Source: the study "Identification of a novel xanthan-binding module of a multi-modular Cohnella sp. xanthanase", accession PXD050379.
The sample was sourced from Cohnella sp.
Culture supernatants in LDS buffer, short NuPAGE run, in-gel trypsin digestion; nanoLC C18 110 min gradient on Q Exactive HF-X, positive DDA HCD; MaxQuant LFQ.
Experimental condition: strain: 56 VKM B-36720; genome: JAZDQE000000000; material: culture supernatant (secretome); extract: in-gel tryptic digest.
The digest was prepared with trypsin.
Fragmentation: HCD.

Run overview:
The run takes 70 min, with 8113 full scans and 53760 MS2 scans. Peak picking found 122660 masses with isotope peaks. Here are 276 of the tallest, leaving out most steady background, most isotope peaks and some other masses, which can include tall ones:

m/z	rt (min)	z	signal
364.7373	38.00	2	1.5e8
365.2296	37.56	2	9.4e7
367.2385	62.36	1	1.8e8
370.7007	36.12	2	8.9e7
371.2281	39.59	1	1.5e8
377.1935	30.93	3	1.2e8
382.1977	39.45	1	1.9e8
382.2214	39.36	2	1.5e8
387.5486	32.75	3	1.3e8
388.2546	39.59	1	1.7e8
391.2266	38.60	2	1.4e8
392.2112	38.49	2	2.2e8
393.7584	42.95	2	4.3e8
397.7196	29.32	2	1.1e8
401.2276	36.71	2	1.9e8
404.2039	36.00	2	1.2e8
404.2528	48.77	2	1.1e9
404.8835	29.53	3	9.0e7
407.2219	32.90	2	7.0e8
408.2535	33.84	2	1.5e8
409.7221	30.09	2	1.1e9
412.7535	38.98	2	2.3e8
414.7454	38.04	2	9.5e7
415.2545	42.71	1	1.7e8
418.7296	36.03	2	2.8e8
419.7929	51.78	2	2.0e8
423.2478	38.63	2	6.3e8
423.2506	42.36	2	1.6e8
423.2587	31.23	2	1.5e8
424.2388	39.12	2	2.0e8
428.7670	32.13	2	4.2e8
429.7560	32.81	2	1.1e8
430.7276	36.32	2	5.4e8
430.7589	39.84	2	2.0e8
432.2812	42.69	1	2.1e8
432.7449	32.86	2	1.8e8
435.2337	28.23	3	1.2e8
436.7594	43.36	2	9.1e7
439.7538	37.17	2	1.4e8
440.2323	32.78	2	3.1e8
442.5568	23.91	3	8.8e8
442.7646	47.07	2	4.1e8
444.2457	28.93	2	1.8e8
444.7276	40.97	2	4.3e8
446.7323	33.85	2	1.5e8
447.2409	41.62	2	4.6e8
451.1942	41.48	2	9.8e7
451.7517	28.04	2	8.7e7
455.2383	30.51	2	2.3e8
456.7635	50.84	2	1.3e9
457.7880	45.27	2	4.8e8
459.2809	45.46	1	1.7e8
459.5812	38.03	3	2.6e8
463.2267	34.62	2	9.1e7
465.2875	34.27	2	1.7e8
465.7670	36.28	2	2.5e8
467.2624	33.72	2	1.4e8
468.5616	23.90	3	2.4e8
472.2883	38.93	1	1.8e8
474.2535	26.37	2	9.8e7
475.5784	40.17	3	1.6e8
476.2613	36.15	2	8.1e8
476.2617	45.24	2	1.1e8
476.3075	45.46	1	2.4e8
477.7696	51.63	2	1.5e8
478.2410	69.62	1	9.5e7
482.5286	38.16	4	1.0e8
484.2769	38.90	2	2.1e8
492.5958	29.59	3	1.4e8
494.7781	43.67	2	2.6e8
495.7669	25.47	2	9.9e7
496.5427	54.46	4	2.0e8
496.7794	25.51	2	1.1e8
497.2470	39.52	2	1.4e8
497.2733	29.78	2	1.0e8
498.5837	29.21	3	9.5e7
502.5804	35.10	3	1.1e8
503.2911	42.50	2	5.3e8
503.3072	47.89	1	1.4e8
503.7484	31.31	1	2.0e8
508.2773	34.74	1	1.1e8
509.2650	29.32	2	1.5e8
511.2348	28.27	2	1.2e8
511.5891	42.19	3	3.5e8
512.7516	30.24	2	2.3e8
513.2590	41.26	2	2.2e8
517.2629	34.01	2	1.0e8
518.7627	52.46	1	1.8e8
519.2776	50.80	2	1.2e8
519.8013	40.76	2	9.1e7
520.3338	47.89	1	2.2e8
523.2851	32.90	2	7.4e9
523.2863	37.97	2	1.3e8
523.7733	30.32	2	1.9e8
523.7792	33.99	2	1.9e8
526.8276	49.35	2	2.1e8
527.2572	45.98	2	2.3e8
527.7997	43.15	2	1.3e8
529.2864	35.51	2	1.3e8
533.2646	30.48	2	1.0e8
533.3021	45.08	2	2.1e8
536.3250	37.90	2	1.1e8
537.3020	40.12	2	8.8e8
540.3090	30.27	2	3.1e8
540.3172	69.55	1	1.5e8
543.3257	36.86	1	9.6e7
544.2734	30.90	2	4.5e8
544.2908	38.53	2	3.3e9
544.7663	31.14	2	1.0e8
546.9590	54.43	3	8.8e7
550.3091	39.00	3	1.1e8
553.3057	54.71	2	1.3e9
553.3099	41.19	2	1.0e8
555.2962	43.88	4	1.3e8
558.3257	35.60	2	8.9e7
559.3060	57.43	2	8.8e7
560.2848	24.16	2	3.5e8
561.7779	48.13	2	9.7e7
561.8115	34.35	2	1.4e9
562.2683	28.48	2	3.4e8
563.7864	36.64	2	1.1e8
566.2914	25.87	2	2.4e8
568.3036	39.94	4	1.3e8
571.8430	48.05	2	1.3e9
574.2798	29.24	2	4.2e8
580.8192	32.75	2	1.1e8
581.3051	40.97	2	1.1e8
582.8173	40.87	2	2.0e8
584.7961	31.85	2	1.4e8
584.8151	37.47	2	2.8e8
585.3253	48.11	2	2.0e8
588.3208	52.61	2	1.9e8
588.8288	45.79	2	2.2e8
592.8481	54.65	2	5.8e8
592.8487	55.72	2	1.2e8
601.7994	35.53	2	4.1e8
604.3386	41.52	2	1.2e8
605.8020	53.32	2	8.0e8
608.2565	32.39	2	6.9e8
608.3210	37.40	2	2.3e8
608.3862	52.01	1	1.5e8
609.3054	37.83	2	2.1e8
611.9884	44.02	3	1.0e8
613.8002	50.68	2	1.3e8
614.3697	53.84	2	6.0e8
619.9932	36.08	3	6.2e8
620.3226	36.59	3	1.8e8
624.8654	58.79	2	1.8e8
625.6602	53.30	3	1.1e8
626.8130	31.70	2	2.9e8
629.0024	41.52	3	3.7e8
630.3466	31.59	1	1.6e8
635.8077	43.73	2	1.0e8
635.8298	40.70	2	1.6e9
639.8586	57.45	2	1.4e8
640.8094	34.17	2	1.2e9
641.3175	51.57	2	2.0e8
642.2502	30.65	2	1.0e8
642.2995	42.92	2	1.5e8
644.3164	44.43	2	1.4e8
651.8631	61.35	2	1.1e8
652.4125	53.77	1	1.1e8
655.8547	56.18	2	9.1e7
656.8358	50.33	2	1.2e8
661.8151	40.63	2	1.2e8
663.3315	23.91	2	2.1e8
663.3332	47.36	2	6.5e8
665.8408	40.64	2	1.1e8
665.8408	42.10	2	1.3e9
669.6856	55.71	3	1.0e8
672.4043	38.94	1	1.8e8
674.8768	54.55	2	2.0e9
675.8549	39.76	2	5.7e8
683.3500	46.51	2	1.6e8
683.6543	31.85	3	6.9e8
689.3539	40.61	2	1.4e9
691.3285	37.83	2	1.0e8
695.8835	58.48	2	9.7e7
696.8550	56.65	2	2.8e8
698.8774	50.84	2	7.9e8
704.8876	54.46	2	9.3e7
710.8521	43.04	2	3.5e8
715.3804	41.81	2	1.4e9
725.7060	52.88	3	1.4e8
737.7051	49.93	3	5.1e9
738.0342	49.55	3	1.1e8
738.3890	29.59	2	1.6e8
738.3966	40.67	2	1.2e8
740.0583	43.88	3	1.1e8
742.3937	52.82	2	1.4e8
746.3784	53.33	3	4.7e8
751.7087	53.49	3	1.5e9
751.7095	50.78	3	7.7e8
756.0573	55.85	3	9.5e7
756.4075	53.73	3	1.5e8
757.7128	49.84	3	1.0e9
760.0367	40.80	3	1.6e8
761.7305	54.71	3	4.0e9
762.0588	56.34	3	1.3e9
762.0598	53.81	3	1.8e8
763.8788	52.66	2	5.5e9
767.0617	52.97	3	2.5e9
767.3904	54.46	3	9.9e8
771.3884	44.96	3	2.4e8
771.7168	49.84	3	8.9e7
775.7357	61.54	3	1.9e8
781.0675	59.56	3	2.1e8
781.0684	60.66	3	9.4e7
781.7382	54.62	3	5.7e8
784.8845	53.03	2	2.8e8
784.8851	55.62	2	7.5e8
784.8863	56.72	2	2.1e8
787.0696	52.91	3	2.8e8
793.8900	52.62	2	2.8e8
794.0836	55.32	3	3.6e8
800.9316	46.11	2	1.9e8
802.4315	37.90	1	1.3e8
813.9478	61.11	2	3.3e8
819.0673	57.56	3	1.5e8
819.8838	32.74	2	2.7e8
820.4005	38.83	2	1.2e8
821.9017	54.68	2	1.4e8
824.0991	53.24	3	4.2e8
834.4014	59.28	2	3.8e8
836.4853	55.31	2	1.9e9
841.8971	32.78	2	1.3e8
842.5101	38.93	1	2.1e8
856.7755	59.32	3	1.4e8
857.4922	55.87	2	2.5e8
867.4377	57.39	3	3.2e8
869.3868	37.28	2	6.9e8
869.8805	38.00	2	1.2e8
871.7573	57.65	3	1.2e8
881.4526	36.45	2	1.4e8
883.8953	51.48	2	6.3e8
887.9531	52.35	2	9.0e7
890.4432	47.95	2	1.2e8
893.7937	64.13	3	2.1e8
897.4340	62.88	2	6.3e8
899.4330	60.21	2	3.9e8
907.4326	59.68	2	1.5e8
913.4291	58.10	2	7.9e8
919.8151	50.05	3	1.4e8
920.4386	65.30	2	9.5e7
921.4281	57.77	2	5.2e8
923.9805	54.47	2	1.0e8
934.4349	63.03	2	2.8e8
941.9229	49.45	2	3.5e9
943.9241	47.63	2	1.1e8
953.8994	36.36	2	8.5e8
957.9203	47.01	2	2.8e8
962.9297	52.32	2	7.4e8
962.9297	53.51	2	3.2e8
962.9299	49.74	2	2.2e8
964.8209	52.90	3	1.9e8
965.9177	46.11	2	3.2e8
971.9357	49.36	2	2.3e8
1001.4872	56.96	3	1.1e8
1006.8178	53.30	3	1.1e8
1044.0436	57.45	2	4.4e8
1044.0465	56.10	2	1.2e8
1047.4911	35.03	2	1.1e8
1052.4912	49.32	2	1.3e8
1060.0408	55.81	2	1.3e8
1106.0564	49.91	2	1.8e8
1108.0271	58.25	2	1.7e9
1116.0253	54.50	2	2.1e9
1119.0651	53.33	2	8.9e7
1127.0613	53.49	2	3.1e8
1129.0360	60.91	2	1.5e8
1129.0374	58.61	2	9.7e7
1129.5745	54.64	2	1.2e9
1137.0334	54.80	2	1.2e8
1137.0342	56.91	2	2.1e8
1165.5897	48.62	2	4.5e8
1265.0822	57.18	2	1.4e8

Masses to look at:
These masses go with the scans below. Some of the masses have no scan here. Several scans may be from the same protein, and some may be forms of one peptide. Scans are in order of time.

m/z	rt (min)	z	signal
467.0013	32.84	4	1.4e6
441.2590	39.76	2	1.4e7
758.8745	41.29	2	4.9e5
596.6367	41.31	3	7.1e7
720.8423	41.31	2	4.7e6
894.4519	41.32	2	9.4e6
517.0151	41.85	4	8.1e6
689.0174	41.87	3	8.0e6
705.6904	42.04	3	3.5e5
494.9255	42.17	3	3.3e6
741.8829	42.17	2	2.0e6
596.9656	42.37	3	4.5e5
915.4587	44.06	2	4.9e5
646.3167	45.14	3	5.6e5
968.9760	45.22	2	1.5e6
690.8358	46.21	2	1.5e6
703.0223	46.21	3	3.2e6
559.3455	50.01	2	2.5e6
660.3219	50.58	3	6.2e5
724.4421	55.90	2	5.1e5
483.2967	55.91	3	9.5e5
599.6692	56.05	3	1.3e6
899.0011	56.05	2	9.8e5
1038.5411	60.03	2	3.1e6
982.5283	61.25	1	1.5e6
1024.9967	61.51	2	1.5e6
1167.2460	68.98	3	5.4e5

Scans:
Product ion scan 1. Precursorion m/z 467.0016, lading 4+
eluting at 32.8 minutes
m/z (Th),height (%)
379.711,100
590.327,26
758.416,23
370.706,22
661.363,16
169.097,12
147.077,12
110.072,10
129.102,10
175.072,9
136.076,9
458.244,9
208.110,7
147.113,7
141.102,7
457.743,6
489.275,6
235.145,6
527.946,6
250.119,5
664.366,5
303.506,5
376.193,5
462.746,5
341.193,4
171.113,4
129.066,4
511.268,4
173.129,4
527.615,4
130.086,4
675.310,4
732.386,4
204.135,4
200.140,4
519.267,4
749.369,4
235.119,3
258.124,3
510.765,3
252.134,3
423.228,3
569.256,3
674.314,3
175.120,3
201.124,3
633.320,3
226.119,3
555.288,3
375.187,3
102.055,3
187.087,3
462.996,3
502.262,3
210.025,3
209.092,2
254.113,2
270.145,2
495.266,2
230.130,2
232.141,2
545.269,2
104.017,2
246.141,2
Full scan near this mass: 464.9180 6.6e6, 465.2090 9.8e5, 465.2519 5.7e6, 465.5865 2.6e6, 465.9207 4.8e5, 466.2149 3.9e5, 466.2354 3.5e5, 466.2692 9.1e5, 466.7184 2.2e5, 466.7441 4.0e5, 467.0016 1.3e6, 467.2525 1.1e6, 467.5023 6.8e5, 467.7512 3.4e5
Plausible peptides: {"(+42.01)-NKPHVNIGTIGHVDHGK": "50%"}
Fragment assignments: 110.072 -> imm(H); 129.066 -> a1+; 129.102 -> y1-H2O+; 130.086 -> y1-NH3+; 147.113 -> y1+; 204.135 -> y2+; 341.193 -> y3+; 375.187 -> y7++; 462.746 -> p-NH3++++; 462.996 -> p-NH3++++ M+1; 495.266 -> y14+++; 510.765 -> y10++; 511.268 -> y10++ M+1; 519.267 -> b4+; 527.615 -> y15+++; 527.946 -> y15+++ M+1; 555.288 -> y5+; 732.386 -> b6+; 749.369 -> y7+

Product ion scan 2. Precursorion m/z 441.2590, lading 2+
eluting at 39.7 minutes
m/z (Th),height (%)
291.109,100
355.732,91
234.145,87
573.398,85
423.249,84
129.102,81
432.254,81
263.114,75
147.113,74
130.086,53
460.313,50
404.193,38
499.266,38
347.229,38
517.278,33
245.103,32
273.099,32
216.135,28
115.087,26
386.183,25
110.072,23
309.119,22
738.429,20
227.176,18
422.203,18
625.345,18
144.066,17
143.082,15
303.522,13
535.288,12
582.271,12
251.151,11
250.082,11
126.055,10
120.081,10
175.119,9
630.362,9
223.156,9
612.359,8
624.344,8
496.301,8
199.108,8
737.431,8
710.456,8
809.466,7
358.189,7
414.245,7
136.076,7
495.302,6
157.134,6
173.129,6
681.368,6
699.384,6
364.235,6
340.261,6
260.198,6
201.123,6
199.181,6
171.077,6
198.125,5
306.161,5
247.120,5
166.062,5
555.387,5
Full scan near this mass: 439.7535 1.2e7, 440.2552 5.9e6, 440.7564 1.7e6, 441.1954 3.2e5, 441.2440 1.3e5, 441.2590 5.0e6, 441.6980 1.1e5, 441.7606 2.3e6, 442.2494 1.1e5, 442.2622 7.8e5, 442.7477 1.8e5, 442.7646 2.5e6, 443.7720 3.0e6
Plausible peptides: {"(+42.01)-EHILLSK": "85%"}
Fragment assignments: 110.072 -> imm(H); 129.102 -> y1-H2O+; 130.086 -> y1-NH3+; 144.066 -> a1+; 147.113 -> y1+; 173.129 -> int(LS-CO); 199.181 -> int(IL-CO); 201.123 -> int(LS); 216.135 -> y2-H2O+; 223.156 -> int(HI-CO); 227.176 -> int(IL); 234.145 -> y2+; 251.151 -> int(HI); 291.109 -> b2-H2O+; 309.119 -> b2+; 340.261 -> int(ILL); 347.229 -> y3+; 355.732 -> y6++; 364.235 -> int(HIL); 404.193 -> b3-H2O+; 422.203 -> b3+; 432.254 -> p-H2O++; 460.313 -> y4+; 517.278 -> b4-H2O+; 535.288 -> b4+; 555.387 -> y5-H2O+; 573.398 -> y5+; 630.362 -> b5-H2O+; 710.456 -> y6+

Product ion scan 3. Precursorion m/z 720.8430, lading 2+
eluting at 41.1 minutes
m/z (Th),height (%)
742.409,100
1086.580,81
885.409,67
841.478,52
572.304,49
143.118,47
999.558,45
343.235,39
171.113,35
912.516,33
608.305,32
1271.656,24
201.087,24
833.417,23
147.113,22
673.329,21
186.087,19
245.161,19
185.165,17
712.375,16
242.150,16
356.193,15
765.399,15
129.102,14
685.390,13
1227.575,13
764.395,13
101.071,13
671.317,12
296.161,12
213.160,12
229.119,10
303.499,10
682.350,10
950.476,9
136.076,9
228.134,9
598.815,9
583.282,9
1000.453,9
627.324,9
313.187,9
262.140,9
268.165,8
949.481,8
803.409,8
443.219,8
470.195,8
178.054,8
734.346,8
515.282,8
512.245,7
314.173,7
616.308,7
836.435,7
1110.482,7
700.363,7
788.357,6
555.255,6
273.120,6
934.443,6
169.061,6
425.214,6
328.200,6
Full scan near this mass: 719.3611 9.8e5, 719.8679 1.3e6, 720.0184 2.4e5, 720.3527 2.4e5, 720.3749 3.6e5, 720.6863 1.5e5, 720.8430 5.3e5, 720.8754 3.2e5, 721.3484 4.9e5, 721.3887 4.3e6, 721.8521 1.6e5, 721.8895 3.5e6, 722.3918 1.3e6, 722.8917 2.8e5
Plausible peptides: {"EALQNPDGPWADK": "99%"}
Fragment assignments: 101.071 -> imm(Q); 129.102 -> y1-H2O+; 147.113 -> y1+; 201.087 -> b2+; 262.140 -> y2+; 296.161 -> b3-H2O+; 314.173 -> b3+; 555.255 -> y10-H2O++; 616.308 -> y5+; 673.329 -> y6+; 788.357 -> y7+; 885.409 -> y8+; 1110.482 -> y10-NH3+
Looks chimeric with: GIGQSSAVGIGGDPVK, charge 2, m/z 721.39; its peaks: 171.113 -> b2+; 228.134 -> b3+; 343.235 -> y3+; 356.193 -> b4+; 515.282 -> y5+; 572.304 -> y6+; 685.390 -> y7+; 700.363 -> b8+; 742.409 -> y8+; 841.478 -> y9+; 912.516 -> y10+; 1086.580 -> y12+; 1271.656 -> y14+

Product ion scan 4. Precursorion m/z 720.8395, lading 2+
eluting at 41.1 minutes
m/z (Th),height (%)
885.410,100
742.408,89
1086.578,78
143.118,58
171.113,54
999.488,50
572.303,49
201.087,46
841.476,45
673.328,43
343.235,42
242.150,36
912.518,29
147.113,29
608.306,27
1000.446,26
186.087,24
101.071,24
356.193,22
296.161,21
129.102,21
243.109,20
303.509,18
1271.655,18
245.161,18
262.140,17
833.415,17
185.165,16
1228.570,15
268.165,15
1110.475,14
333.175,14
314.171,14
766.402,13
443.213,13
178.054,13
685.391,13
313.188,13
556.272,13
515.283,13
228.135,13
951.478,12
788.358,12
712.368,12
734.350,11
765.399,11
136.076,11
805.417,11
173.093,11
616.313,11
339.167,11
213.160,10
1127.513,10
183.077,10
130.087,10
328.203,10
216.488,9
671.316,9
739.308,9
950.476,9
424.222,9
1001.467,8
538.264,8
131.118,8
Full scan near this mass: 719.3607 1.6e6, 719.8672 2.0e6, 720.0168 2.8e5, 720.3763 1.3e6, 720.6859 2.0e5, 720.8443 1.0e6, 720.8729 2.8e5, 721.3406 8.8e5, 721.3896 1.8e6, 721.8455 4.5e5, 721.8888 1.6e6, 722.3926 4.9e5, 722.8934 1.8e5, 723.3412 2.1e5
The same precursor as scan 3 and at about the same time. Recurring here: scan 3's b2+, b3+, y1+, y2+, y5+, y6+, y7+ and y8+.
Plausible peptides: {"EALQNPDGPWADK": "99%"}
Fragment assignments: 101.071 -> imm(Q); 129.102 -> y1-H2O+; 130.087 -> y1-NH3+; 147.113 -> y1+; 173.093 -> a2+; 183.077 -> b2-H2O+; 201.087 -> b2+; 262.140 -> y2+; 296.161 -> b3-H2O+; 313.188 -> int(ALQ); 314.171 -> b3+; 333.175 -> y3+; 424.222 -> b4-H2O+; 443.213 -> y8++; 538.264 -> b5-H2O+; 556.272 -> b5+; 616.313 -> y5+; 673.328 -> y6+; 788.358 -> y7+; 885.410 -> y8+; 1110.475 -> y10-NH3+; 1127.513 -> y10+
Looks chimeric with: GIGQSSAVGIGGDPVK, charge 2, m/z 721.39; its peaks: 171.113 -> b2+; 228.135 -> b3+; 343.235 -> y3+; 356.193 -> b4+; 515.283 -> y5+; 572.303 -> y6+; 685.391 -> y7+; 742.408 -> y8+; 841.476 -> y9+; 912.518 -> y10+; 1086.578 -> y12+; 1271.655 -> y14+

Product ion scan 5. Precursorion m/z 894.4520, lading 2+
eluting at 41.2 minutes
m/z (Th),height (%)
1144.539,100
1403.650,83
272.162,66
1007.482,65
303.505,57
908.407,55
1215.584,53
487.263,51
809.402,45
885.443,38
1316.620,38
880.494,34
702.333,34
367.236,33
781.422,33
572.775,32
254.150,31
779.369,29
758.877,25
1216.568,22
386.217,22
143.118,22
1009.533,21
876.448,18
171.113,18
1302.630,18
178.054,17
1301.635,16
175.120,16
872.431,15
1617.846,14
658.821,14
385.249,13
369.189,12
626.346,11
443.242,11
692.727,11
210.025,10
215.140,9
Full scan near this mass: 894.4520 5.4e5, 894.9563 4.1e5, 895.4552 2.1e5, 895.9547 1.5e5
Plausible peptides: {"GITISTAHVEYETPNR": "99%"}
Fragment assignments: 143.118 -> a2+; 171.113 -> b2+; 175.120 -> y1+; 215.140 -> int(IT); 254.150 -> b3-H2O+; 272.162 -> b3+; 367.236 -> b4-H2O+; 369.189 -> y3-NH3+; 385.249 -> b4+; 386.217 -> y3+; 487.263 -> y4+; 572.775 -> y9++; 626.346 -> b7-H2O+; 658.821 -> y11++; 702.333 -> y12++; 758.877 -> y13++; 779.369 -> y6+; 781.422 -> b8+; 809.402 -> y14++; 880.494 -> b9+; 885.443 -> p-H2O++; 908.407 -> y7+; 1007.482 -> y8+; 1009.533 -> b10+; 1144.539 -> y9+; 1215.584 -> y10+; 1301.635 -> b12+; 1302.630 -> b12+ M+1; 1316.620 -> y11+; 1403.650 -> y12+

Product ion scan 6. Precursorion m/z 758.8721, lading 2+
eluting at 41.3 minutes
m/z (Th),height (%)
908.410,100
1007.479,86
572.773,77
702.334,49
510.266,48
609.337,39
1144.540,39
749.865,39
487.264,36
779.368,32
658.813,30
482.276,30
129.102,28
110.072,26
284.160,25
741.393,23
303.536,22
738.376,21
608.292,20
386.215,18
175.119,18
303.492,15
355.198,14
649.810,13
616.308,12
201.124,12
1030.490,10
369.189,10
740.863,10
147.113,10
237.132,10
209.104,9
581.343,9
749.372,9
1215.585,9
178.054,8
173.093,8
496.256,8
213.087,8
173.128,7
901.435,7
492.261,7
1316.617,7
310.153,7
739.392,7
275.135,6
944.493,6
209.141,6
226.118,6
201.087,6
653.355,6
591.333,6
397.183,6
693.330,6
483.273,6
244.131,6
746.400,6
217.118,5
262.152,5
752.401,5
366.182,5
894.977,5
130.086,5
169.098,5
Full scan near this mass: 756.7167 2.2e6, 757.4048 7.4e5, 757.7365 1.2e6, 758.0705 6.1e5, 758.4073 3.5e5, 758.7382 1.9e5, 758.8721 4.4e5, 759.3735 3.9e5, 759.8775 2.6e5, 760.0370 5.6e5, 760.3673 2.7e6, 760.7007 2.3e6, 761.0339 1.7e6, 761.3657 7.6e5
Relative to scan 5, the neutral mass is about 271.16 Da lighter. The two peak together, so the shorter may have broken off the longer in the ion source. Recurring here: scan 5's y7+, y8+, y9+, y9++, y10+, y11+, y11++ and y12++. Moved by the same mass: scan 5's b8+ to 510.266 (b5+ here), b9+ to 609.337 (b6+ here), b10+ to 738.376 (b7+ here), b12+ to 1030.490 (b9+ here).
Plausible peptides: {"ISTAHVEYETPNR": "99%"}
Fragment assignments: 110.072 -> imm(H); 173.093 -> int(TA); 173.128 -> a2+; 175.119 -> y1+; 201.124 -> b2+; 209.104 -> int(AH); 284.160 -> b3-H2O+; 310.153 -> int(TAH); 355.198 -> b4-H2O+; 369.189 -> y3-NH3+; 386.215 -> y3+; 397.183 -> int(STAH); 482.276 -> a5+; 487.264 -> y4+; 492.261 -> b5-H2O+; 510.266 -> b5+; 572.773 -> y9++; 581.343 -> a6+; 591.333 -> b6-H2O+; 608.292 -> y10++; 609.337 -> b6+; 616.308 -> y5+; 649.810 -> y11-H2O++; 658.813 -> y11++; 693.330 -> y12-H2O++; 702.334 -> y12++; 738.376 -> b7+; 749.865 -> p-H2O++; 779.368 -> y6+; 901.435 -> b8+; 908.410 -> y7+; 1007.479 -> y8+; 1030.490 -> b9+; 1144.540 -> y9+; 1215.585 -> y10+; 1316.617 -> y11+

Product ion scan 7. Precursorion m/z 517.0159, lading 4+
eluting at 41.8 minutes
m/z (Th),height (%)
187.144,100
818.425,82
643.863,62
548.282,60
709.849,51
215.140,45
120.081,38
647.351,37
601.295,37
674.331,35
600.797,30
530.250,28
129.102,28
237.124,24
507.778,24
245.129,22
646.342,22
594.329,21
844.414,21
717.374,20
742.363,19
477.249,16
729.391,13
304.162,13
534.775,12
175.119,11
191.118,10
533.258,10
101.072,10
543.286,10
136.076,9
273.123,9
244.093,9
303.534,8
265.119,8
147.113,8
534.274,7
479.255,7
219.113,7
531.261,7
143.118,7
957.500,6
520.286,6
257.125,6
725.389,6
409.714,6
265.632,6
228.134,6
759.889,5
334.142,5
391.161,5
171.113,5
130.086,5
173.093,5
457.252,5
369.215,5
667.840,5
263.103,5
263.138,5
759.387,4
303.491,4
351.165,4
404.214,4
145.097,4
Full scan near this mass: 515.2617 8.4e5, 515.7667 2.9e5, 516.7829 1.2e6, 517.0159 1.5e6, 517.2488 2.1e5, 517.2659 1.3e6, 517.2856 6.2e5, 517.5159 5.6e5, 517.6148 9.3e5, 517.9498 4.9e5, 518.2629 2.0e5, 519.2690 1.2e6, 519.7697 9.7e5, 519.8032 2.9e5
Plausible peptides: {"KYGGAAVAFDQIDKAPEER": "99%"}
Fragment assignments: 101.072 -> imm(Q); 120.081 -> imm(F); 136.076 -> imm(Y); 143.118 -> int(AV-CO); 171.113 -> int(AV); 175.119 -> y1+; 191.118 -> int(AF-CO); 219.113 -> int(AF); 244.093 -> int(DQ); 257.125 -> int(GGAA); 263.103 -> int(FD); 265.632 -> y4++; 304.162 -> y2+; 334.142 -> int(AFD); 391.161 -> int(FDQ); 477.249 -> b5+; 479.255 -> y8++; 520.286 -> a6+; 531.261 -> b6-NH3+; 534.274 -> y9-H2O++; 534.775 -> y9-NH3++; 543.286 -> y9++; 548.282 -> b6+; 600.797 -> y10++; 601.295 -> y5+; 647.351 -> b7+; 674.331 -> y11++; 709.849 -> y12++; 729.391 -> y6+; 759.387 -> y13++; 759.889 -> b15-NH3++; 844.414 -> y7+; 957.500 -> y8+

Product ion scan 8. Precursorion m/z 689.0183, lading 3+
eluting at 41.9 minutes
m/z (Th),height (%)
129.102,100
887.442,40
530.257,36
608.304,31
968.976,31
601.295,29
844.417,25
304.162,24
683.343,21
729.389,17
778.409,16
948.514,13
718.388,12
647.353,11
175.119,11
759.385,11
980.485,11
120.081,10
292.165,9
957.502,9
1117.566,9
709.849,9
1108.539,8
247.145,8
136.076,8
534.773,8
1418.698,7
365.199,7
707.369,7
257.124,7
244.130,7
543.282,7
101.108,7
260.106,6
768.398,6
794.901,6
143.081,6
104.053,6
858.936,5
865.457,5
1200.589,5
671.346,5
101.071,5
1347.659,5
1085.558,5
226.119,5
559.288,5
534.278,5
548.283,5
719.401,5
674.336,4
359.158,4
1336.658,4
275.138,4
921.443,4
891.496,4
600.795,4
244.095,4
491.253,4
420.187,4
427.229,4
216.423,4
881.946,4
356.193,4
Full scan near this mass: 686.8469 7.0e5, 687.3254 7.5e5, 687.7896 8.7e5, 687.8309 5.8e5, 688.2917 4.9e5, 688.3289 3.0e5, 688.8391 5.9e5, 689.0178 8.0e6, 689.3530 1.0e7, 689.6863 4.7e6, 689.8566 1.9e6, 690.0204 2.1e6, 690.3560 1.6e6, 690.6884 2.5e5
The same neutral mass as scan 7, at another charge and at about the same time. Shared peaks include scan 7's y6+, y7+, y8+, y9++, y10++, y11++, y12++ and y13++.
Plausible peptides: {"KYGGAAVAFDQIDKAPEER": "99%"}
Fragment assignments: 101.071 -> imm(Q); 101.108 -> a1+; 120.081 -> imm(F); 136.076 -> imm(Y); 143.081 -> int(AA); 175.119 -> y1+; 244.095 -> int(DQ); 244.130 -> int(DK); 257.124 -> int(GGAA); 275.138 -> b2-NH3+; 292.165 -> b2+; 304.162 -> y2+; 356.193 -> y6-H2O++; 365.199 -> y6++; 530.257 -> y4+; 534.278 -> y9-H2O++; 534.773 -> y9-NH3++; 543.282 -> y9++; 548.283 -> b6+; 600.795 -> y10++; 601.295 -> y5+; 647.353 -> b7+; 674.336 -> y11++; 683.343 -> p-NH3+++; 709.849 -> y12++; 718.388 -> b8+; 729.389 -> y6+; 759.385 -> y13++; 768.398 -> b15++; 794.901 -> y14++; 844.417 -> y7+; 858.936 -> y16++; 865.457 -> b9+; 887.442 -> y17++; 957.502 -> y8+; 968.976 -> y18++; 980.485 -> b10+; 1085.558 -> y9+; 1108.539 -> b11+; 1200.589 -> y10+; 1336.658 -> b13+; 1347.659 -> y11+; 1418.698 -> y12+

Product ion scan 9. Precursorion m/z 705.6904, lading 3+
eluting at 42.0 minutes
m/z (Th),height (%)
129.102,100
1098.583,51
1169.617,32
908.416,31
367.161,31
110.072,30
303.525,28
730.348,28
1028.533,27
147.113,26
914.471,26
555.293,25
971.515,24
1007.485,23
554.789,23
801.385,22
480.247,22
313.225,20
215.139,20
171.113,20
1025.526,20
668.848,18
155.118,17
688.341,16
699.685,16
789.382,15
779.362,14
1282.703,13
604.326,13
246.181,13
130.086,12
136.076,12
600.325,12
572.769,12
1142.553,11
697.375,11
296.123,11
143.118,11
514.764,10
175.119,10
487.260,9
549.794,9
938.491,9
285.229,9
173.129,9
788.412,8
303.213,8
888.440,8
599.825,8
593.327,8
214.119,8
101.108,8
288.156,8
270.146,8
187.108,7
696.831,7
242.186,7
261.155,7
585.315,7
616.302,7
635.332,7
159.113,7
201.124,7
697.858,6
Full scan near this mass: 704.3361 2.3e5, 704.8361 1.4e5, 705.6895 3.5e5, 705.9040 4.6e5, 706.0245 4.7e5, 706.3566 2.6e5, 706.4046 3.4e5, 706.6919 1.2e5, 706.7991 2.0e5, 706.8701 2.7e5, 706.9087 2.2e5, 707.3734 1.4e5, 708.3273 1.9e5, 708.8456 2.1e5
Plausible peptides: {"(+42.01)-ERGITISTAHVEYETPNR": "25%"}
Fragment assignments: 110.072 -> imm(H); 136.076 -> imm(Y); 175.119 -> y1+; 480.247 -> b4-H2O+; 487.260 -> y4+; 554.789 -> b10++; 555.293 -> b10++ M+1; 572.769 -> y9++; 604.326 -> b11++; 616.302 -> y5+; 668.848 -> b12++; 699.685 -> p-H2O+++; 779.362 -> y6+; 908.416 -> y7+; 971.515 -> b9+; 1007.485 -> y8+

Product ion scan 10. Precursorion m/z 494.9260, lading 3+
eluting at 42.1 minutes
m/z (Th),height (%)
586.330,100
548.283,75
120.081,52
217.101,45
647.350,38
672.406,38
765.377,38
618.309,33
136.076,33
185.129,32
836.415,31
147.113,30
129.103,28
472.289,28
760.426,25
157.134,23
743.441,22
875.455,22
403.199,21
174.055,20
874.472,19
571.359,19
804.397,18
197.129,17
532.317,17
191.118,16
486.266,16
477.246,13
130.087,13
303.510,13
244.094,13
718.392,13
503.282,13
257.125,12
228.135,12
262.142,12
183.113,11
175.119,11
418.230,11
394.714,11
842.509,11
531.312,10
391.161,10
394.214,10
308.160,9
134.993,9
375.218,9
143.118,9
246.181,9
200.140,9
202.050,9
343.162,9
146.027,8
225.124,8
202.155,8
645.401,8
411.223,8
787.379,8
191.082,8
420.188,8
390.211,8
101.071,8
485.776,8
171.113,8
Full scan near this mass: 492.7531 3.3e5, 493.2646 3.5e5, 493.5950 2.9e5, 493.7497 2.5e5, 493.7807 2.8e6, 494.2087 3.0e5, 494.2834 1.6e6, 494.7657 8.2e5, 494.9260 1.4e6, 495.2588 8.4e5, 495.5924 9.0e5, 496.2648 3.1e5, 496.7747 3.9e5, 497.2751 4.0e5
Against scan 8, the neutral mass is about 582.28 Da lighter. Shared peaks include that scan's b6+, b7+ and b8+. Shifted by that mass: that scan's y6+ to 147.113 (y1+ here), y7+ to 262.142 (y2+ here), y9+ to 503.282 (y4+ here), y10+ to 618.309 (y5+ here), y11+ to 765.377 (y6+ here).
Plausible peptides: {"KYGGAAVAFDQIDK": "99%"}
Fragment assignments: 101.071 -> imm(Q); 120.081 -> imm(F); 129.103 -> y1-H2O+; 130.087 -> y1-NH3+; 136.076 -> imm(Y); 147.113 -> y1+; 257.125 -> int(GGAA); 262.142 -> y2+; 391.161 -> int(FDQ); 477.246 -> b5+; 503.282 -> y4+; 548.283 -> b6+; 618.309 -> y5+; 647.350 -> b7+; 718.392 -> b8+; 765.377 -> y6+; 836.415 -> y7+

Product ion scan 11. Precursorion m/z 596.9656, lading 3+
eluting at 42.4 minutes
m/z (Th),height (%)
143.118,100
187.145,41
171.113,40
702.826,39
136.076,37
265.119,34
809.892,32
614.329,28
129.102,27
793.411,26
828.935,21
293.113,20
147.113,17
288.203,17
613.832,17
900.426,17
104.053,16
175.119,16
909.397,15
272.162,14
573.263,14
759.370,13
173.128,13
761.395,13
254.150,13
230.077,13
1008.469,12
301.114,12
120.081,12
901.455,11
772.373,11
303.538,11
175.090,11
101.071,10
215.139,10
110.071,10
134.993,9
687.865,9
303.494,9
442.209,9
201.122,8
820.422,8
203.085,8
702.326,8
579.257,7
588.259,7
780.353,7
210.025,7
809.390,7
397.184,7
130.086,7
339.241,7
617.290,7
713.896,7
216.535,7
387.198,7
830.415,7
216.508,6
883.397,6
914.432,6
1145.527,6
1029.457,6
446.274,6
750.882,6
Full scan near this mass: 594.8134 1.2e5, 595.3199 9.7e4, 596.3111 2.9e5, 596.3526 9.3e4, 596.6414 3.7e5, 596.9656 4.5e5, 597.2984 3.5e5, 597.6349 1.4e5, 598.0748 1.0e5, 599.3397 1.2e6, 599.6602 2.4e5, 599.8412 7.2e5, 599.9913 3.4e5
Compared with scan 5, the neutral mass is about 0.99 Da heavier. The peaks in common include scan 5's b2+, b3+ and y1+. Moved by the same mass: that scan's y3+ to 387.198, y6+ to 780.353, y7+ to 909.397, y8+ to 1008.469, y9+ to 1145.527.
Plausible peptides: {"GITISTAHVEYETPN(+0.98)R": "98%"}
Fragment assignments: 110.071 -> imm(H); 136.076 -> imm(Y); 143.118 -> a2+; 171.113 -> b2+; 175.119 -> y1+; 254.150 -> b3-H2O+; 272.162 -> b3+; 387.198 -> y3+; 397.184 -> int(STAH); 573.263 -> y9++; 617.290 -> y5+; 702.826 -> y12++; 759.370 -> y13++; 780.353 -> y6+; 809.892 -> y14++; 909.397 -> y7+; 1008.469 -> y8+; 1145.527 -> y9+

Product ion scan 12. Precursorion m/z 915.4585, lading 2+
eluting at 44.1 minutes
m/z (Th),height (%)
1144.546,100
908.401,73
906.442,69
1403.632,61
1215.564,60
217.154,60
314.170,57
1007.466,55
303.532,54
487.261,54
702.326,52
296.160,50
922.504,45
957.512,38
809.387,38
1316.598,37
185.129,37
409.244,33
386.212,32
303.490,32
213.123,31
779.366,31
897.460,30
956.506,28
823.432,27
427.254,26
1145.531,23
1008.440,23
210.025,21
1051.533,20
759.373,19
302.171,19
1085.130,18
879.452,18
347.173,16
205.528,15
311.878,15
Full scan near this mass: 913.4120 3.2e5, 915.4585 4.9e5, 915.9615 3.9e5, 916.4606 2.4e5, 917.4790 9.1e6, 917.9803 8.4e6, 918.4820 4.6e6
Against scan 5, this peptide measures about 42.01 Da heavier. Recurring here: that scan's y7+, y8+, y9+, y10+, y11+, y12+, y12++ and y14++. Shifted by that mass: that scan's b2+ to 213.123, b3+ to 314.170, b4+ to 427.254, b8+ to 823.432, b9+ to 922.504.
Plausible peptides: {"(+42.01)-GITISTAHVEYETPNR": "75%"}
Fragment assignments: 185.129 -> a2+; 213.123 -> b2+; 296.160 -> b3-H2O+; 302.171 -> int(TIS); 314.170 -> b3+; 386.212 -> y3+; 409.244 -> b4-H2O+; 427.254 -> b4+; 487.261 -> y4+; 702.326 -> y12++; 779.366 -> y6+; 809.387 -> y14++; 823.432 -> b8+; 906.442 -> p-H2O++; 908.401 -> y7+; 922.504 -> b9+; 1007.466 -> y8+; 1051.533 -> b10+; 1144.546 -> y9+; 1215.564 -> y10+; 1316.598 -> y11+; 1403.632 -> y12+

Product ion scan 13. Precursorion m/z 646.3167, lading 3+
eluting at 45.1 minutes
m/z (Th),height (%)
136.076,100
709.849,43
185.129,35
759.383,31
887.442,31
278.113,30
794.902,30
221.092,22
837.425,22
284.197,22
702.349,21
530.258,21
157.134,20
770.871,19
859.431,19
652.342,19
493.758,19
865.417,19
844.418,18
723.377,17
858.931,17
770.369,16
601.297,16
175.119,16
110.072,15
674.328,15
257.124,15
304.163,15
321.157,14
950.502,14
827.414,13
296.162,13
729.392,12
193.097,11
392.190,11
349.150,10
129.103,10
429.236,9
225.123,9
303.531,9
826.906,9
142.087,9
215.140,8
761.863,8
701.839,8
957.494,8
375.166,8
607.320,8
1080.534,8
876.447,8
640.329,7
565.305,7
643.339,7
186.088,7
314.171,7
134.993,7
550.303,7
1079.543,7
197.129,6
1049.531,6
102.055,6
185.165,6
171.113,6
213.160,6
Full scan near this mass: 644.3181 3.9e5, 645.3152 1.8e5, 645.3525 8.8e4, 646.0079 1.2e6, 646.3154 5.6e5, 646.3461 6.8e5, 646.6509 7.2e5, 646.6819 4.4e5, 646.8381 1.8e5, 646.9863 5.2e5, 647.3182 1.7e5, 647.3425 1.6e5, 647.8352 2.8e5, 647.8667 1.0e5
Relative to scan 8, this peptide measures about 128.10 Da lighter. Shared peaks include scan 8's y7+, y8+, y11++, y12++, y13++, y14++, y16++ and y17++.
Plausible peptides: {"YGGAAVAFDQIDKAPEER": "99%"}
Fragment assignments: 102.055 -> imm(E); 136.076 -> imm(Y); 171.113 -> int(AV); 175.119 -> y1+; 186.088 -> int(GGA); 193.097 -> a2+; 221.092 -> b2+; 257.124 -> int(GGAA); 278.113 -> b3+; 304.163 -> y2+; 321.157 -> a4+; 349.150 -> b4+; 530.258 -> y4+; 601.297 -> y5+; 674.328 -> y11++; 709.849 -> y12++; 729.392 -> y6+; 759.383 -> y13++; 794.902 -> y14++; 844.418 -> y7+; 858.931 -> y16++; 859.431 -> y16++ M+1; 887.442 -> y17++; 957.494 -> y8+
Looks chimeric with: ALVLHADHELNASTFAAR, charge 3, m/z 646.01; its peaks: 185.129 -> b2+; 284.197 -> b3+; 565.305 -> y5+; 652.342 -> y6+; 723.377 -> y7+; 837.425 -> y8+; 950.502 -> y9+; 1079.543 -> y10+

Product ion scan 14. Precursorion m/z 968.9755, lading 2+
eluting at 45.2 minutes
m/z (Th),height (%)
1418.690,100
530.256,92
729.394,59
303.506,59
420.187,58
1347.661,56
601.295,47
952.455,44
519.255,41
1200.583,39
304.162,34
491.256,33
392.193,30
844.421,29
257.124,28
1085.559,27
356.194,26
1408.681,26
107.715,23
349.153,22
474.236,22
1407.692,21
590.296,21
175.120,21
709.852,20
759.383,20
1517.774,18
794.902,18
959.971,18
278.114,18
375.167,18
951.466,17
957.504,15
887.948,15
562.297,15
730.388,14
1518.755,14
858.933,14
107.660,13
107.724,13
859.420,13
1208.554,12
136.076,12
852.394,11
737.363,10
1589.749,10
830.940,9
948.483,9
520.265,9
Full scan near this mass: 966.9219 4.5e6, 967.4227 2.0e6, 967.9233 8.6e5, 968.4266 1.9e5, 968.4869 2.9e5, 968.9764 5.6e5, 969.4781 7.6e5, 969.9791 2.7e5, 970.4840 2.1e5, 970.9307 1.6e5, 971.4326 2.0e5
Same neutral mass as scan 13, at another charge and at about the same time. The peaks in common include that scan's y5+, y6+, y7+, y8+, y12++, y13++, y14++ and y16++.
Plausible peptides: {"YGGAAVAFDQIDKAPEER": "99%"}
Fragment assignments: 136.076 -> imm(Y); 175.120 -> y1+; 257.124 -> int(GGAA); 278.114 -> b3+; 304.162 -> y2+; 349.153 -> b4+; 392.193 -> a5+; 420.187 -> b5+; 519.255 -> b6+; 530.256 -> y4+; 562.297 -> a7+; 590.296 -> b7+; 601.295 -> y5+; 709.852 -> y12++; 729.394 -> y6+; 737.363 -> b8+; 759.383 -> y13++; 794.902 -> y14++; 844.421 -> y7+; 852.394 -> b9+; 858.933 -> y16++; 957.504 -> y8+; 959.971 -> p-H2O++; 1085.559 -> y9+; 1200.583 -> y10+; 1208.554 -> b12+; 1347.661 -> y11+; 1407.692 -> b14+; 1418.690 -> y12+; 1517.774 -> y13+

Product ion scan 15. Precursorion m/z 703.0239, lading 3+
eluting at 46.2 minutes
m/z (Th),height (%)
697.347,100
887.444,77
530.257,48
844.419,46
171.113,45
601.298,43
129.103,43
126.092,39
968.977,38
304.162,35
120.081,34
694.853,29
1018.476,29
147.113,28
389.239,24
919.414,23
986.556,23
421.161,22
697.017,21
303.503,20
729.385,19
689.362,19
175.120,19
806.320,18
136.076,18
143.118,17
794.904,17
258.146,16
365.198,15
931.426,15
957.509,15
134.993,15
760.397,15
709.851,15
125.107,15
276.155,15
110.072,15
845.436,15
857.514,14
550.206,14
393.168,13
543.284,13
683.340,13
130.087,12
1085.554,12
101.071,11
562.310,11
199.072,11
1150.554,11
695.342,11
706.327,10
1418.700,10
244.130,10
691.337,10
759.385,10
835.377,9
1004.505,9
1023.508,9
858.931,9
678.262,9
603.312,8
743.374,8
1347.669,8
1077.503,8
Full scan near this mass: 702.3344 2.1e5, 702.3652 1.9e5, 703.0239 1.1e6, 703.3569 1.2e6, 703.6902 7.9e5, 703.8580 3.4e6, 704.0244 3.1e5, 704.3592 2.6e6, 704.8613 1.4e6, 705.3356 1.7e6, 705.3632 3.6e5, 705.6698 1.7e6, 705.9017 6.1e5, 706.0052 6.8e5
Against scan 7, the neutral mass is about 42.02 Da heavier. The peaks in common include scan 7's y2+, y5+, y6+, y7+, y8+, y9++, y12++ and y13++. Shifted by that mass: that scan's b7+ to 689.362.
Plausible peptides: {"(+42.01)-KYGGAAVAFDQIDKAPEER": "90%"}
Fragment assignments: 101.071 -> imm(Q); 120.081 -> imm(F); 136.076 -> imm(Y); 143.118 -> a1+; 171.113 -> b1+; 175.120 -> y1+; 244.130 -> int(DK); 304.162 -> y2+; 365.198 -> y6++; 530.257 -> y4+; 543.284 -> y9++; 601.298 -> y5+; 689.362 -> b7+; 697.017 -> p-H2O+++; 697.347 -> p-NH3+++; 709.851 -> y12++; 729.385 -> y6+; 743.374 -> b8-NH3+; 759.385 -> y13++; 760.397 -> b8+; 794.904 -> y14++; 844.419 -> y7+; 858.931 -> y16++; 887.444 -> y17++; 957.509 -> y8+; 968.977 -> y18++; 1085.554 -> y9+; 1150.554 -> b11+; 1347.669 -> y11+; 1418.700 -> y12+

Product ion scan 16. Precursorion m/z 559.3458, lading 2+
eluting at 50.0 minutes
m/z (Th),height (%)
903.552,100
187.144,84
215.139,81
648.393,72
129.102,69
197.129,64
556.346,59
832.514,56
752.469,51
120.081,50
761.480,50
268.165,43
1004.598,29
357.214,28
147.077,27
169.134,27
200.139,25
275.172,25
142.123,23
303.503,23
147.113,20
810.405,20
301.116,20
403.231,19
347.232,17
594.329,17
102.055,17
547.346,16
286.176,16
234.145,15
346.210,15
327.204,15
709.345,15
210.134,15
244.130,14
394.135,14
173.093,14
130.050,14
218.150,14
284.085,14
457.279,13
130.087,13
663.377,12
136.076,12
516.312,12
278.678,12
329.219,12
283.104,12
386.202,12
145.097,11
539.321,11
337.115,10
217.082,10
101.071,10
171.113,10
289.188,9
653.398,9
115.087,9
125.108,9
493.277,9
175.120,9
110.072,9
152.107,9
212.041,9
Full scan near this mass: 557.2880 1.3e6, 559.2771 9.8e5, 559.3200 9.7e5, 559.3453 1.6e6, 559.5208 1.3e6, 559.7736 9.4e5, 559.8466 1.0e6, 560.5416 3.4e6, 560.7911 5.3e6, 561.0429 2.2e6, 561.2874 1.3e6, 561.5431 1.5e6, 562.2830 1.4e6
Plausible peptides: {"LTAAITTVLSK": "99%"}
Fragment assignments: 129.102 -> y1-H2O+; 130.087 -> y1-NH3+; 145.097 -> int(TA-CO); 147.113 -> y1+; 173.093 -> int(TA); 187.144 -> a2+; 197.129 -> b2-H2O+; 215.139 -> b2+; 234.145 -> y2+; 244.130 -> int(TAA); 268.165 -> b3-H2O+; 286.176 -> b3+; 329.219 -> y3-H2O+; 347.232 -> y3+; 357.214 -> b4+; 547.346 -> y5+; 648.393 -> y6+; 761.480 -> y7+; 832.514 -> y8+; 903.552 -> y9+; 1004.598 -> y10+

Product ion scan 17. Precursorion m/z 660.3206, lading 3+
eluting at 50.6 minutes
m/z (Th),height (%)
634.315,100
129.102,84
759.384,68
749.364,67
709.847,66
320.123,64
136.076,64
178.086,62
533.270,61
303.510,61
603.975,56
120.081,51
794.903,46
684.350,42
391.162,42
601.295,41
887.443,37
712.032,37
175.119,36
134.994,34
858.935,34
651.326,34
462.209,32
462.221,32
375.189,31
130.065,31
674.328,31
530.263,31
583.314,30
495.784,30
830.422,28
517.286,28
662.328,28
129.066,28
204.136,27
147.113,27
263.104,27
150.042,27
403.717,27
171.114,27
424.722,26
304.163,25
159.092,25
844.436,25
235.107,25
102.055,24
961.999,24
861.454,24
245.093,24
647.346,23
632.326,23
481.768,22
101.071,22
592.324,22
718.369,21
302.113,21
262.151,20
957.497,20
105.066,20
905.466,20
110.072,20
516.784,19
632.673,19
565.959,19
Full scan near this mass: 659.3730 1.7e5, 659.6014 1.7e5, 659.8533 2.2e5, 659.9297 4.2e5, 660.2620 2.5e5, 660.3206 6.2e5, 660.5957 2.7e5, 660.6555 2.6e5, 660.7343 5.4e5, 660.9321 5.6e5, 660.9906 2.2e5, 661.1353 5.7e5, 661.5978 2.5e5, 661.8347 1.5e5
Against scan 14, the neutral mass is about 42.00 Da heavier. Recurring here: that scan's y2+, y4+, y5+, y8+, y12++, y13++, y14++ and y16++. Moved by the same mass: scan 14's b3+ to 320.123, b4+ to 391.162.
Plausible peptides: {"(+42.01)-YGGAAVAFDQIDKAPEER": "90%"}
Fragment assignments: 101.071 -> imm(Q); 102.055 -> imm(E); 120.081 -> imm(F); 136.076 -> imm(Y); 175.119 -> y1+; 178.086 -> a1+; 235.107 -> a2+; 245.093 -> b2-H2O+; 263.104 -> b2+; 302.113 -> b3-H2O+; 304.163 -> y2+; 320.123 -> b3+; 391.162 -> b4+; 530.263 -> y4+; 601.295 -> y5+; 674.328 -> y11++; 709.847 -> y12++; 759.384 -> y13++; 794.903 -> y14++; 830.422 -> y15++; 858.935 -> y16++; 887.443 -> y17++; 957.497 -> y8+

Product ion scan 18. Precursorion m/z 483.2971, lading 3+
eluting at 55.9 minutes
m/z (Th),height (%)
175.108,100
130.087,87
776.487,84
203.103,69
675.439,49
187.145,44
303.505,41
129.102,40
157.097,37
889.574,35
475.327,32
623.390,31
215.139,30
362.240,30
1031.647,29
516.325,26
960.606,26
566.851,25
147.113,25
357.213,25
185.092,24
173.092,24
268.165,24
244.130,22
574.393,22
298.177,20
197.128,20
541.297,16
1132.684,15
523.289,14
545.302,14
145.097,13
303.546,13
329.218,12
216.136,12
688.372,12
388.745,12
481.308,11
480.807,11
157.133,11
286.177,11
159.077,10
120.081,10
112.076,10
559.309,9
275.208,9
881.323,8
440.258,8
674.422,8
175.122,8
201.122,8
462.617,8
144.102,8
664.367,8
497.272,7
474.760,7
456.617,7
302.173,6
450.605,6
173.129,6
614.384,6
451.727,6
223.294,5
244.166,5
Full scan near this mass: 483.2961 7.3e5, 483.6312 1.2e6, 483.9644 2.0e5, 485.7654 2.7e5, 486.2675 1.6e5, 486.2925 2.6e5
Plausible peptides: {"TTLTAAITTVLSKK": "99%"}
Fragment assignments: 129.102 -> y1-H2O+; 130.087 -> y1-NH3+; 145.097 -> int(TA-CO); 147.113 -> y1+; 173.092 -> int(TA); 173.129 -> int(TV-CO); 175.108 -> a2+; 185.092 -> b2-H2O+; 187.145 -> int(TL-CO); 197.128 -> int(TL-H2O); 201.122 -> int(TV); 203.103 -> b2+; 215.139 -> int(TL); 216.136 -> int(SK); 244.130 -> int(TAA); 268.165 -> int(LTA-H2O); 275.208 -> y2+; 286.177 -> int(LTA); 298.177 -> b3-H2O+; 302.173 -> int(TTV); 329.218 -> y6-H2O++; 357.213 -> int(LTAA); 362.240 -> y3+; 388.745 -> y7++; 475.327 -> y4+; 480.807 -> y9++; 481.308 -> y9++ M+1; 516.325 -> y10++; 541.297 -> b6-H2O+; 559.309 -> b6+; 566.851 -> y11++; 574.393 -> y5+; 614.384 -> y12-H2O++; 623.390 -> y12++; 675.439 -> y6+; 776.487 -> y7+; 889.574 -> y8+; 960.606 -> y9+; 1031.647 -> y10+; 1132.684 -> y11+

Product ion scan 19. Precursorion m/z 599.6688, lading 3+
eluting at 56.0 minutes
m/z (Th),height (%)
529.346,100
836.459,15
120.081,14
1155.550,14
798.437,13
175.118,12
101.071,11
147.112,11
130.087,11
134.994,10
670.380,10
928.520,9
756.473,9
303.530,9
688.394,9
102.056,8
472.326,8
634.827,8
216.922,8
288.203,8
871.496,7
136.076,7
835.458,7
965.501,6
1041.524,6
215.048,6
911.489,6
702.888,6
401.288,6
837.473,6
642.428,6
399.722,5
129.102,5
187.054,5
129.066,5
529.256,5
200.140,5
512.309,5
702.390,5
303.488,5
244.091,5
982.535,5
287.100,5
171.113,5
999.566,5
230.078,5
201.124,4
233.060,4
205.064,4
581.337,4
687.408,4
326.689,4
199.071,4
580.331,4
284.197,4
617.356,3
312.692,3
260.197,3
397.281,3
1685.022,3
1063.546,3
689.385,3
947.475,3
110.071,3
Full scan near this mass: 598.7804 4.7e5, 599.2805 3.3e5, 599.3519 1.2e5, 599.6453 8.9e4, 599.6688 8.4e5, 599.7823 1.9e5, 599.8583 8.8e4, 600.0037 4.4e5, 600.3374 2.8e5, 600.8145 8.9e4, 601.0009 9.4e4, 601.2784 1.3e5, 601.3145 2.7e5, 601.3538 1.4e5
Plausible peptides: {"KLLDQ(+0.98)AQAGDNIGALLR": "90%"}
Fragment assignments: 101.071 -> imm(Q); 129.066 -> int(AG); 171.113 -> int(IG); 175.118 -> y1+; 230.078 -> int(DN); 244.091 -> int(AGD); 287.100 -> int(GDN); 288.203 -> y2+; 326.689 -> b6-H2O++; 399.722 -> b7++; 401.288 -> y3+; 472.326 -> y4+; 529.346 -> y5+; 581.337 -> b5-H2O+; 634.827 -> b12++; 642.428 -> y6+; 670.380 -> b6+; 756.473 -> y7+; 798.437 -> b7+; 871.496 -> y8+; 911.489 -> y9-NH3+; 928.520 -> y9+; 982.535 -> y10-NH3+; 999.566 -> y10+; 1041.524 -> b10+; 1155.550 -> b11+

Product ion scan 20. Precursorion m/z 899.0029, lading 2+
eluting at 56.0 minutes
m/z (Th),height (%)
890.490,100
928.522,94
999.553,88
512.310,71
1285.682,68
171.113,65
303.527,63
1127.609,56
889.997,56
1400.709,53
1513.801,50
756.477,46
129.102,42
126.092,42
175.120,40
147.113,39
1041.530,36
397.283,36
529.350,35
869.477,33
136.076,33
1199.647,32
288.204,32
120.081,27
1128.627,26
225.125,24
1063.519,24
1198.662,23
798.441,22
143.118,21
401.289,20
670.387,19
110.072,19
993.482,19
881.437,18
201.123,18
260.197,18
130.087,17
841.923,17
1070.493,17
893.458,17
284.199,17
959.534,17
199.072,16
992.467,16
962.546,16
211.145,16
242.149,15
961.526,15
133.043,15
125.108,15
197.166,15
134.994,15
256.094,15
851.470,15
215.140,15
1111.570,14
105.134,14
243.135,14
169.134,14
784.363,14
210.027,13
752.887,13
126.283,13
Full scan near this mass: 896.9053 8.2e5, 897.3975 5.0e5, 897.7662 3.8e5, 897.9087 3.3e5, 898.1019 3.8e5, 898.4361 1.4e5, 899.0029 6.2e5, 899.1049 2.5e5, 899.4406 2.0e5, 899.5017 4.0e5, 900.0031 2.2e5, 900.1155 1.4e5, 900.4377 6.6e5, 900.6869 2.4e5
The same neutral mass as scan 19, at another charge and at about the same time. Recurring here: that scan's b10+, y1+, y2+, y3+, y5+, y7+, y9+ and y10+.
Plausible peptides: {"KLLDQ(+0.98)AQAGDNIGALLR": "90%"}
Fragment assignments: 143.118 -> int(IG-CO); 171.113 -> int(IG); 175.120 -> y1+; 242.149 -> int(IGA); 288.204 -> y2+; 401.289 -> y3+; 529.350 -> y5+; 670.387 -> b6+; 756.477 -> y7+; 798.441 -> b7+; 851.470 -> b8-H2O+; 869.477 -> b8+; 889.997 -> p-H2O++; 890.490 -> p-NH3++; 928.522 -> y9+; 999.553 -> y10+; 1041.530 -> b10+; 1127.609 -> y11+; 1198.662 -> y12+

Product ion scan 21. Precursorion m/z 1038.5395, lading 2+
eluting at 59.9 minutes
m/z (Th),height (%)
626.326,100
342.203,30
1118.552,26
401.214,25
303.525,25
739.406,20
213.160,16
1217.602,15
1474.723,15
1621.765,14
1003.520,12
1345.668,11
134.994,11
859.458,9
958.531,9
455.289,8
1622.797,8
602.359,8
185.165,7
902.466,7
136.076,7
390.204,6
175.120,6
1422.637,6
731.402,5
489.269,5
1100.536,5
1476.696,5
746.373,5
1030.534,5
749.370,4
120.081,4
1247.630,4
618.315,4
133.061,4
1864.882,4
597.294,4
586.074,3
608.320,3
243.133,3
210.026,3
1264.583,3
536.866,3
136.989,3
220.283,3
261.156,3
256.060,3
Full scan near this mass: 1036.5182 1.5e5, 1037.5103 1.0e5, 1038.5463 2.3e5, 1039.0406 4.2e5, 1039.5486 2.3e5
Plausible peptides: {"IVELFEQVDTYIPQPER": "99%"}
Fragment assignments: 120.081 -> imm(F); 136.076 -> imm(Y); 175.120 -> y1+; 185.165 -> a2+; 213.160 -> b2+; 243.133 -> int(EL); 342.203 -> b3+; 390.204 -> int(ELF); 401.214 -> y3+; 455.289 -> b4+; 489.269 -> int(VELF); 602.359 -> b5+; 608.320 -> y5-H2O+; 626.326 -> y5+; 731.402 -> b6+; 739.406 -> y6+; 859.458 -> b7+; 902.466 -> y7+; 958.531 -> b8+; 1003.520 -> y8+; 1100.536 -> y9-H2O+; 1118.552 -> y9+; 1217.602 -> y10+; 1345.668 -> y11+; 1474.723 -> y12+; 1621.765 -> y13+

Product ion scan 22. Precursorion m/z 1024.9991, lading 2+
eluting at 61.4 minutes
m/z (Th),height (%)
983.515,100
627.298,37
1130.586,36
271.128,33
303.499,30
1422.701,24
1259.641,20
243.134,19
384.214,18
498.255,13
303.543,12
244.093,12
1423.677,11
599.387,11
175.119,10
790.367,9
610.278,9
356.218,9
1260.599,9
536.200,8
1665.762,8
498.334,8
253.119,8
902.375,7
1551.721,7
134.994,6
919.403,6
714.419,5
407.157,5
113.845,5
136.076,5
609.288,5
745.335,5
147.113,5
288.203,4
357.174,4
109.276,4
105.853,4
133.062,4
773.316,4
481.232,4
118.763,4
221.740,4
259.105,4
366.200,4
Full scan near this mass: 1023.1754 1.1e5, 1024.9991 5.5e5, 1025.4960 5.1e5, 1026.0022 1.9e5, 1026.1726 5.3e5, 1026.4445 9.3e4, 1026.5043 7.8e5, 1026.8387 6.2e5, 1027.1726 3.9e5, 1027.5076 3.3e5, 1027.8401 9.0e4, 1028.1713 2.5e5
Plausible peptides: {"(+42.01)-DLLNEYEFPGDDTPIIR": "65%"}
Fragment assignments: 136.076 -> imm(Y); 175.119 -> y1+; 243.134 -> a2+; 244.093 -> int(NE); 253.119 -> b2-H2O+; 271.128 -> b2+; 288.203 -> y2+; 356.218 -> a3+; 357.174 -> int(LNE); 366.200 -> b3-H2O+; 384.214 -> b3+; 407.157 -> int(NEY); 481.232 -> b4-NH3+; 498.255 -> b4+; 498.334 -> y4+; 536.200 -> int(NEYE); 599.387 -> y5+; 609.288 -> b5-H2O+; 610.278 -> b5-NH3+; 627.298 -> b5+; 714.419 -> y6+; 790.367 -> b6+; 902.375 -> b7-NH3+; 919.403 -> b7+; 983.515 -> y9+; 1130.586 -> y10+; 1259.641 -> y11+; 1422.701 -> y12+; 1551.721 -> y13+; 1665.762 -> y14+

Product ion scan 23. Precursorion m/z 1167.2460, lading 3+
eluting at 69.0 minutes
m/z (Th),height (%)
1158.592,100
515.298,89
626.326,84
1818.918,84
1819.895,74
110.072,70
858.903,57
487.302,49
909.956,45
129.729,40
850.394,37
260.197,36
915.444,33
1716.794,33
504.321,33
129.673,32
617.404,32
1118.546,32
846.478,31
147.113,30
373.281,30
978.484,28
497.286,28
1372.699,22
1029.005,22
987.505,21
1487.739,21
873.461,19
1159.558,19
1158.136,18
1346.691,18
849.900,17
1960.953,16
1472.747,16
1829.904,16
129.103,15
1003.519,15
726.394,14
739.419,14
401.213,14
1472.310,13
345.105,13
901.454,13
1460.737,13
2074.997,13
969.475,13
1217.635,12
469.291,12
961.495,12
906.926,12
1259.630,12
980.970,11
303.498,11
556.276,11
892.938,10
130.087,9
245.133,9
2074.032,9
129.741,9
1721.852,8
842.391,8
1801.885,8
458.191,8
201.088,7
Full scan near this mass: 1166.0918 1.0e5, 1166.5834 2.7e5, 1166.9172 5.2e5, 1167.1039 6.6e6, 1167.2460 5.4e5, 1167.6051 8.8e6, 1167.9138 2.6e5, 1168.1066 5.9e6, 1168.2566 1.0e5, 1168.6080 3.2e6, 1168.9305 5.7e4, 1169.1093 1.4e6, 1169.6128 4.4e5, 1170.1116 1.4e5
Plausible peptides: {"EALQNPDGPWADKIVELFEQVDTYIPQPER with an M+2 precursor": "70%", "EALQNPDGPWADKIVELFEQ(+0.98)VDTYIPQPER with an M+1 precursor": "15%", "EALQN(+0.98)PDGPWADKIVELFEQVDTYIPQPER with an M+1 precursor": "5%"}
Fragment assignments under the best match: 201.088 -> b2+; 401.213 -> y3+; 556.276 -> b5+; 626.326 -> y5+; 739.419 -> y6+; 1003.519 -> y8+; 1118.546 -> y9+; 1217.635 -> y10+

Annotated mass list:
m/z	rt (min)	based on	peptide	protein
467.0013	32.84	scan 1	(+42.01)-NKPHVNIGTIGHVDHGK (uncertain)	tuf, if the peptide is right
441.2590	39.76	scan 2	(+42.01)-EHILLSK	tuf
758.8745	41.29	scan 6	ISTAHVEYETPNR	tuf
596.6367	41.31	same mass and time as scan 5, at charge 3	GITISTAHVEYETPNR	tuf
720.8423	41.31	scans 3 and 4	EALQNPDGPWADK	tuf
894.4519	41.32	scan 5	GITISTAHVEYETPNR	tuf
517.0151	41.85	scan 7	KYGGAAVAFDQIDKAPEER	tuf
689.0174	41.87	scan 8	KYGGAAVAFDQIDKAPEER	tuf
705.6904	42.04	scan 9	(+42.01)-ERGITISTAHVEYETPNR (only a guess)	tuf, if the peptide is right
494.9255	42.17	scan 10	KYGGAAVAFDQIDK	tuf
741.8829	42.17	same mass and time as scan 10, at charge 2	KYGGAAVAFDQIDK	tuf
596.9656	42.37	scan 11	GITISTAHVEYETPN(+0.98)R	tuf
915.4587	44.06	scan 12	(+42.01)-GITISTAHVEYETPNR (uncertain)	tuf, if the peptide is right
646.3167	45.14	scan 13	YGGAAVAFDQIDKAPEER	tuf
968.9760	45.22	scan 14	YGGAAVAFDQIDKAPEER	tuf
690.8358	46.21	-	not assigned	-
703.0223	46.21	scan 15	(+42.01)-KYGGAAVAFDQIDKAPEER	tuf
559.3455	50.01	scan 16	LTAAITTVLSK	tuf
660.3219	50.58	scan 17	(+42.01)-YGGAAVAFDQIDKAPEER	tuf
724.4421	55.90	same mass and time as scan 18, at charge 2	TTLTAAITTVLSKK	tuf
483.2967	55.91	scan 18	TTLTAAITTVLSKK	tuf
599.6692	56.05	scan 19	KLLDQ(+0.98)AQAGDNIGALLR	a variant or close relative of tuf
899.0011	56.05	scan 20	KLLDQ(+0.98)AQAGDNIGALLR	a variant or close relative of tuf
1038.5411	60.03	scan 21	IVELFEQVDTYIPQPER	tuf
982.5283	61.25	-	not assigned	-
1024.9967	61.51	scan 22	(+42.01)-DLLNEYEFPGDDTPIIR (uncertain)	tuf, if the peptide is right
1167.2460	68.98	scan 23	EALQNPDGPWADKIVELFEQVDTYIPQPER with an M+2 precursor (uncertain)	tuf

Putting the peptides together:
- Scans 2, 3, 4, 5, 6, 7, 8, 10, 11, 13, 14, 15, 16, 17, 18, 19, 20, 21 and 23: 12 peptides of Elongation factor Tu (tuf, A0ABT6T976, Cohnella hashimotonis) or of its close relatives. Scans 1, 9, 12 and 22 may belong here too.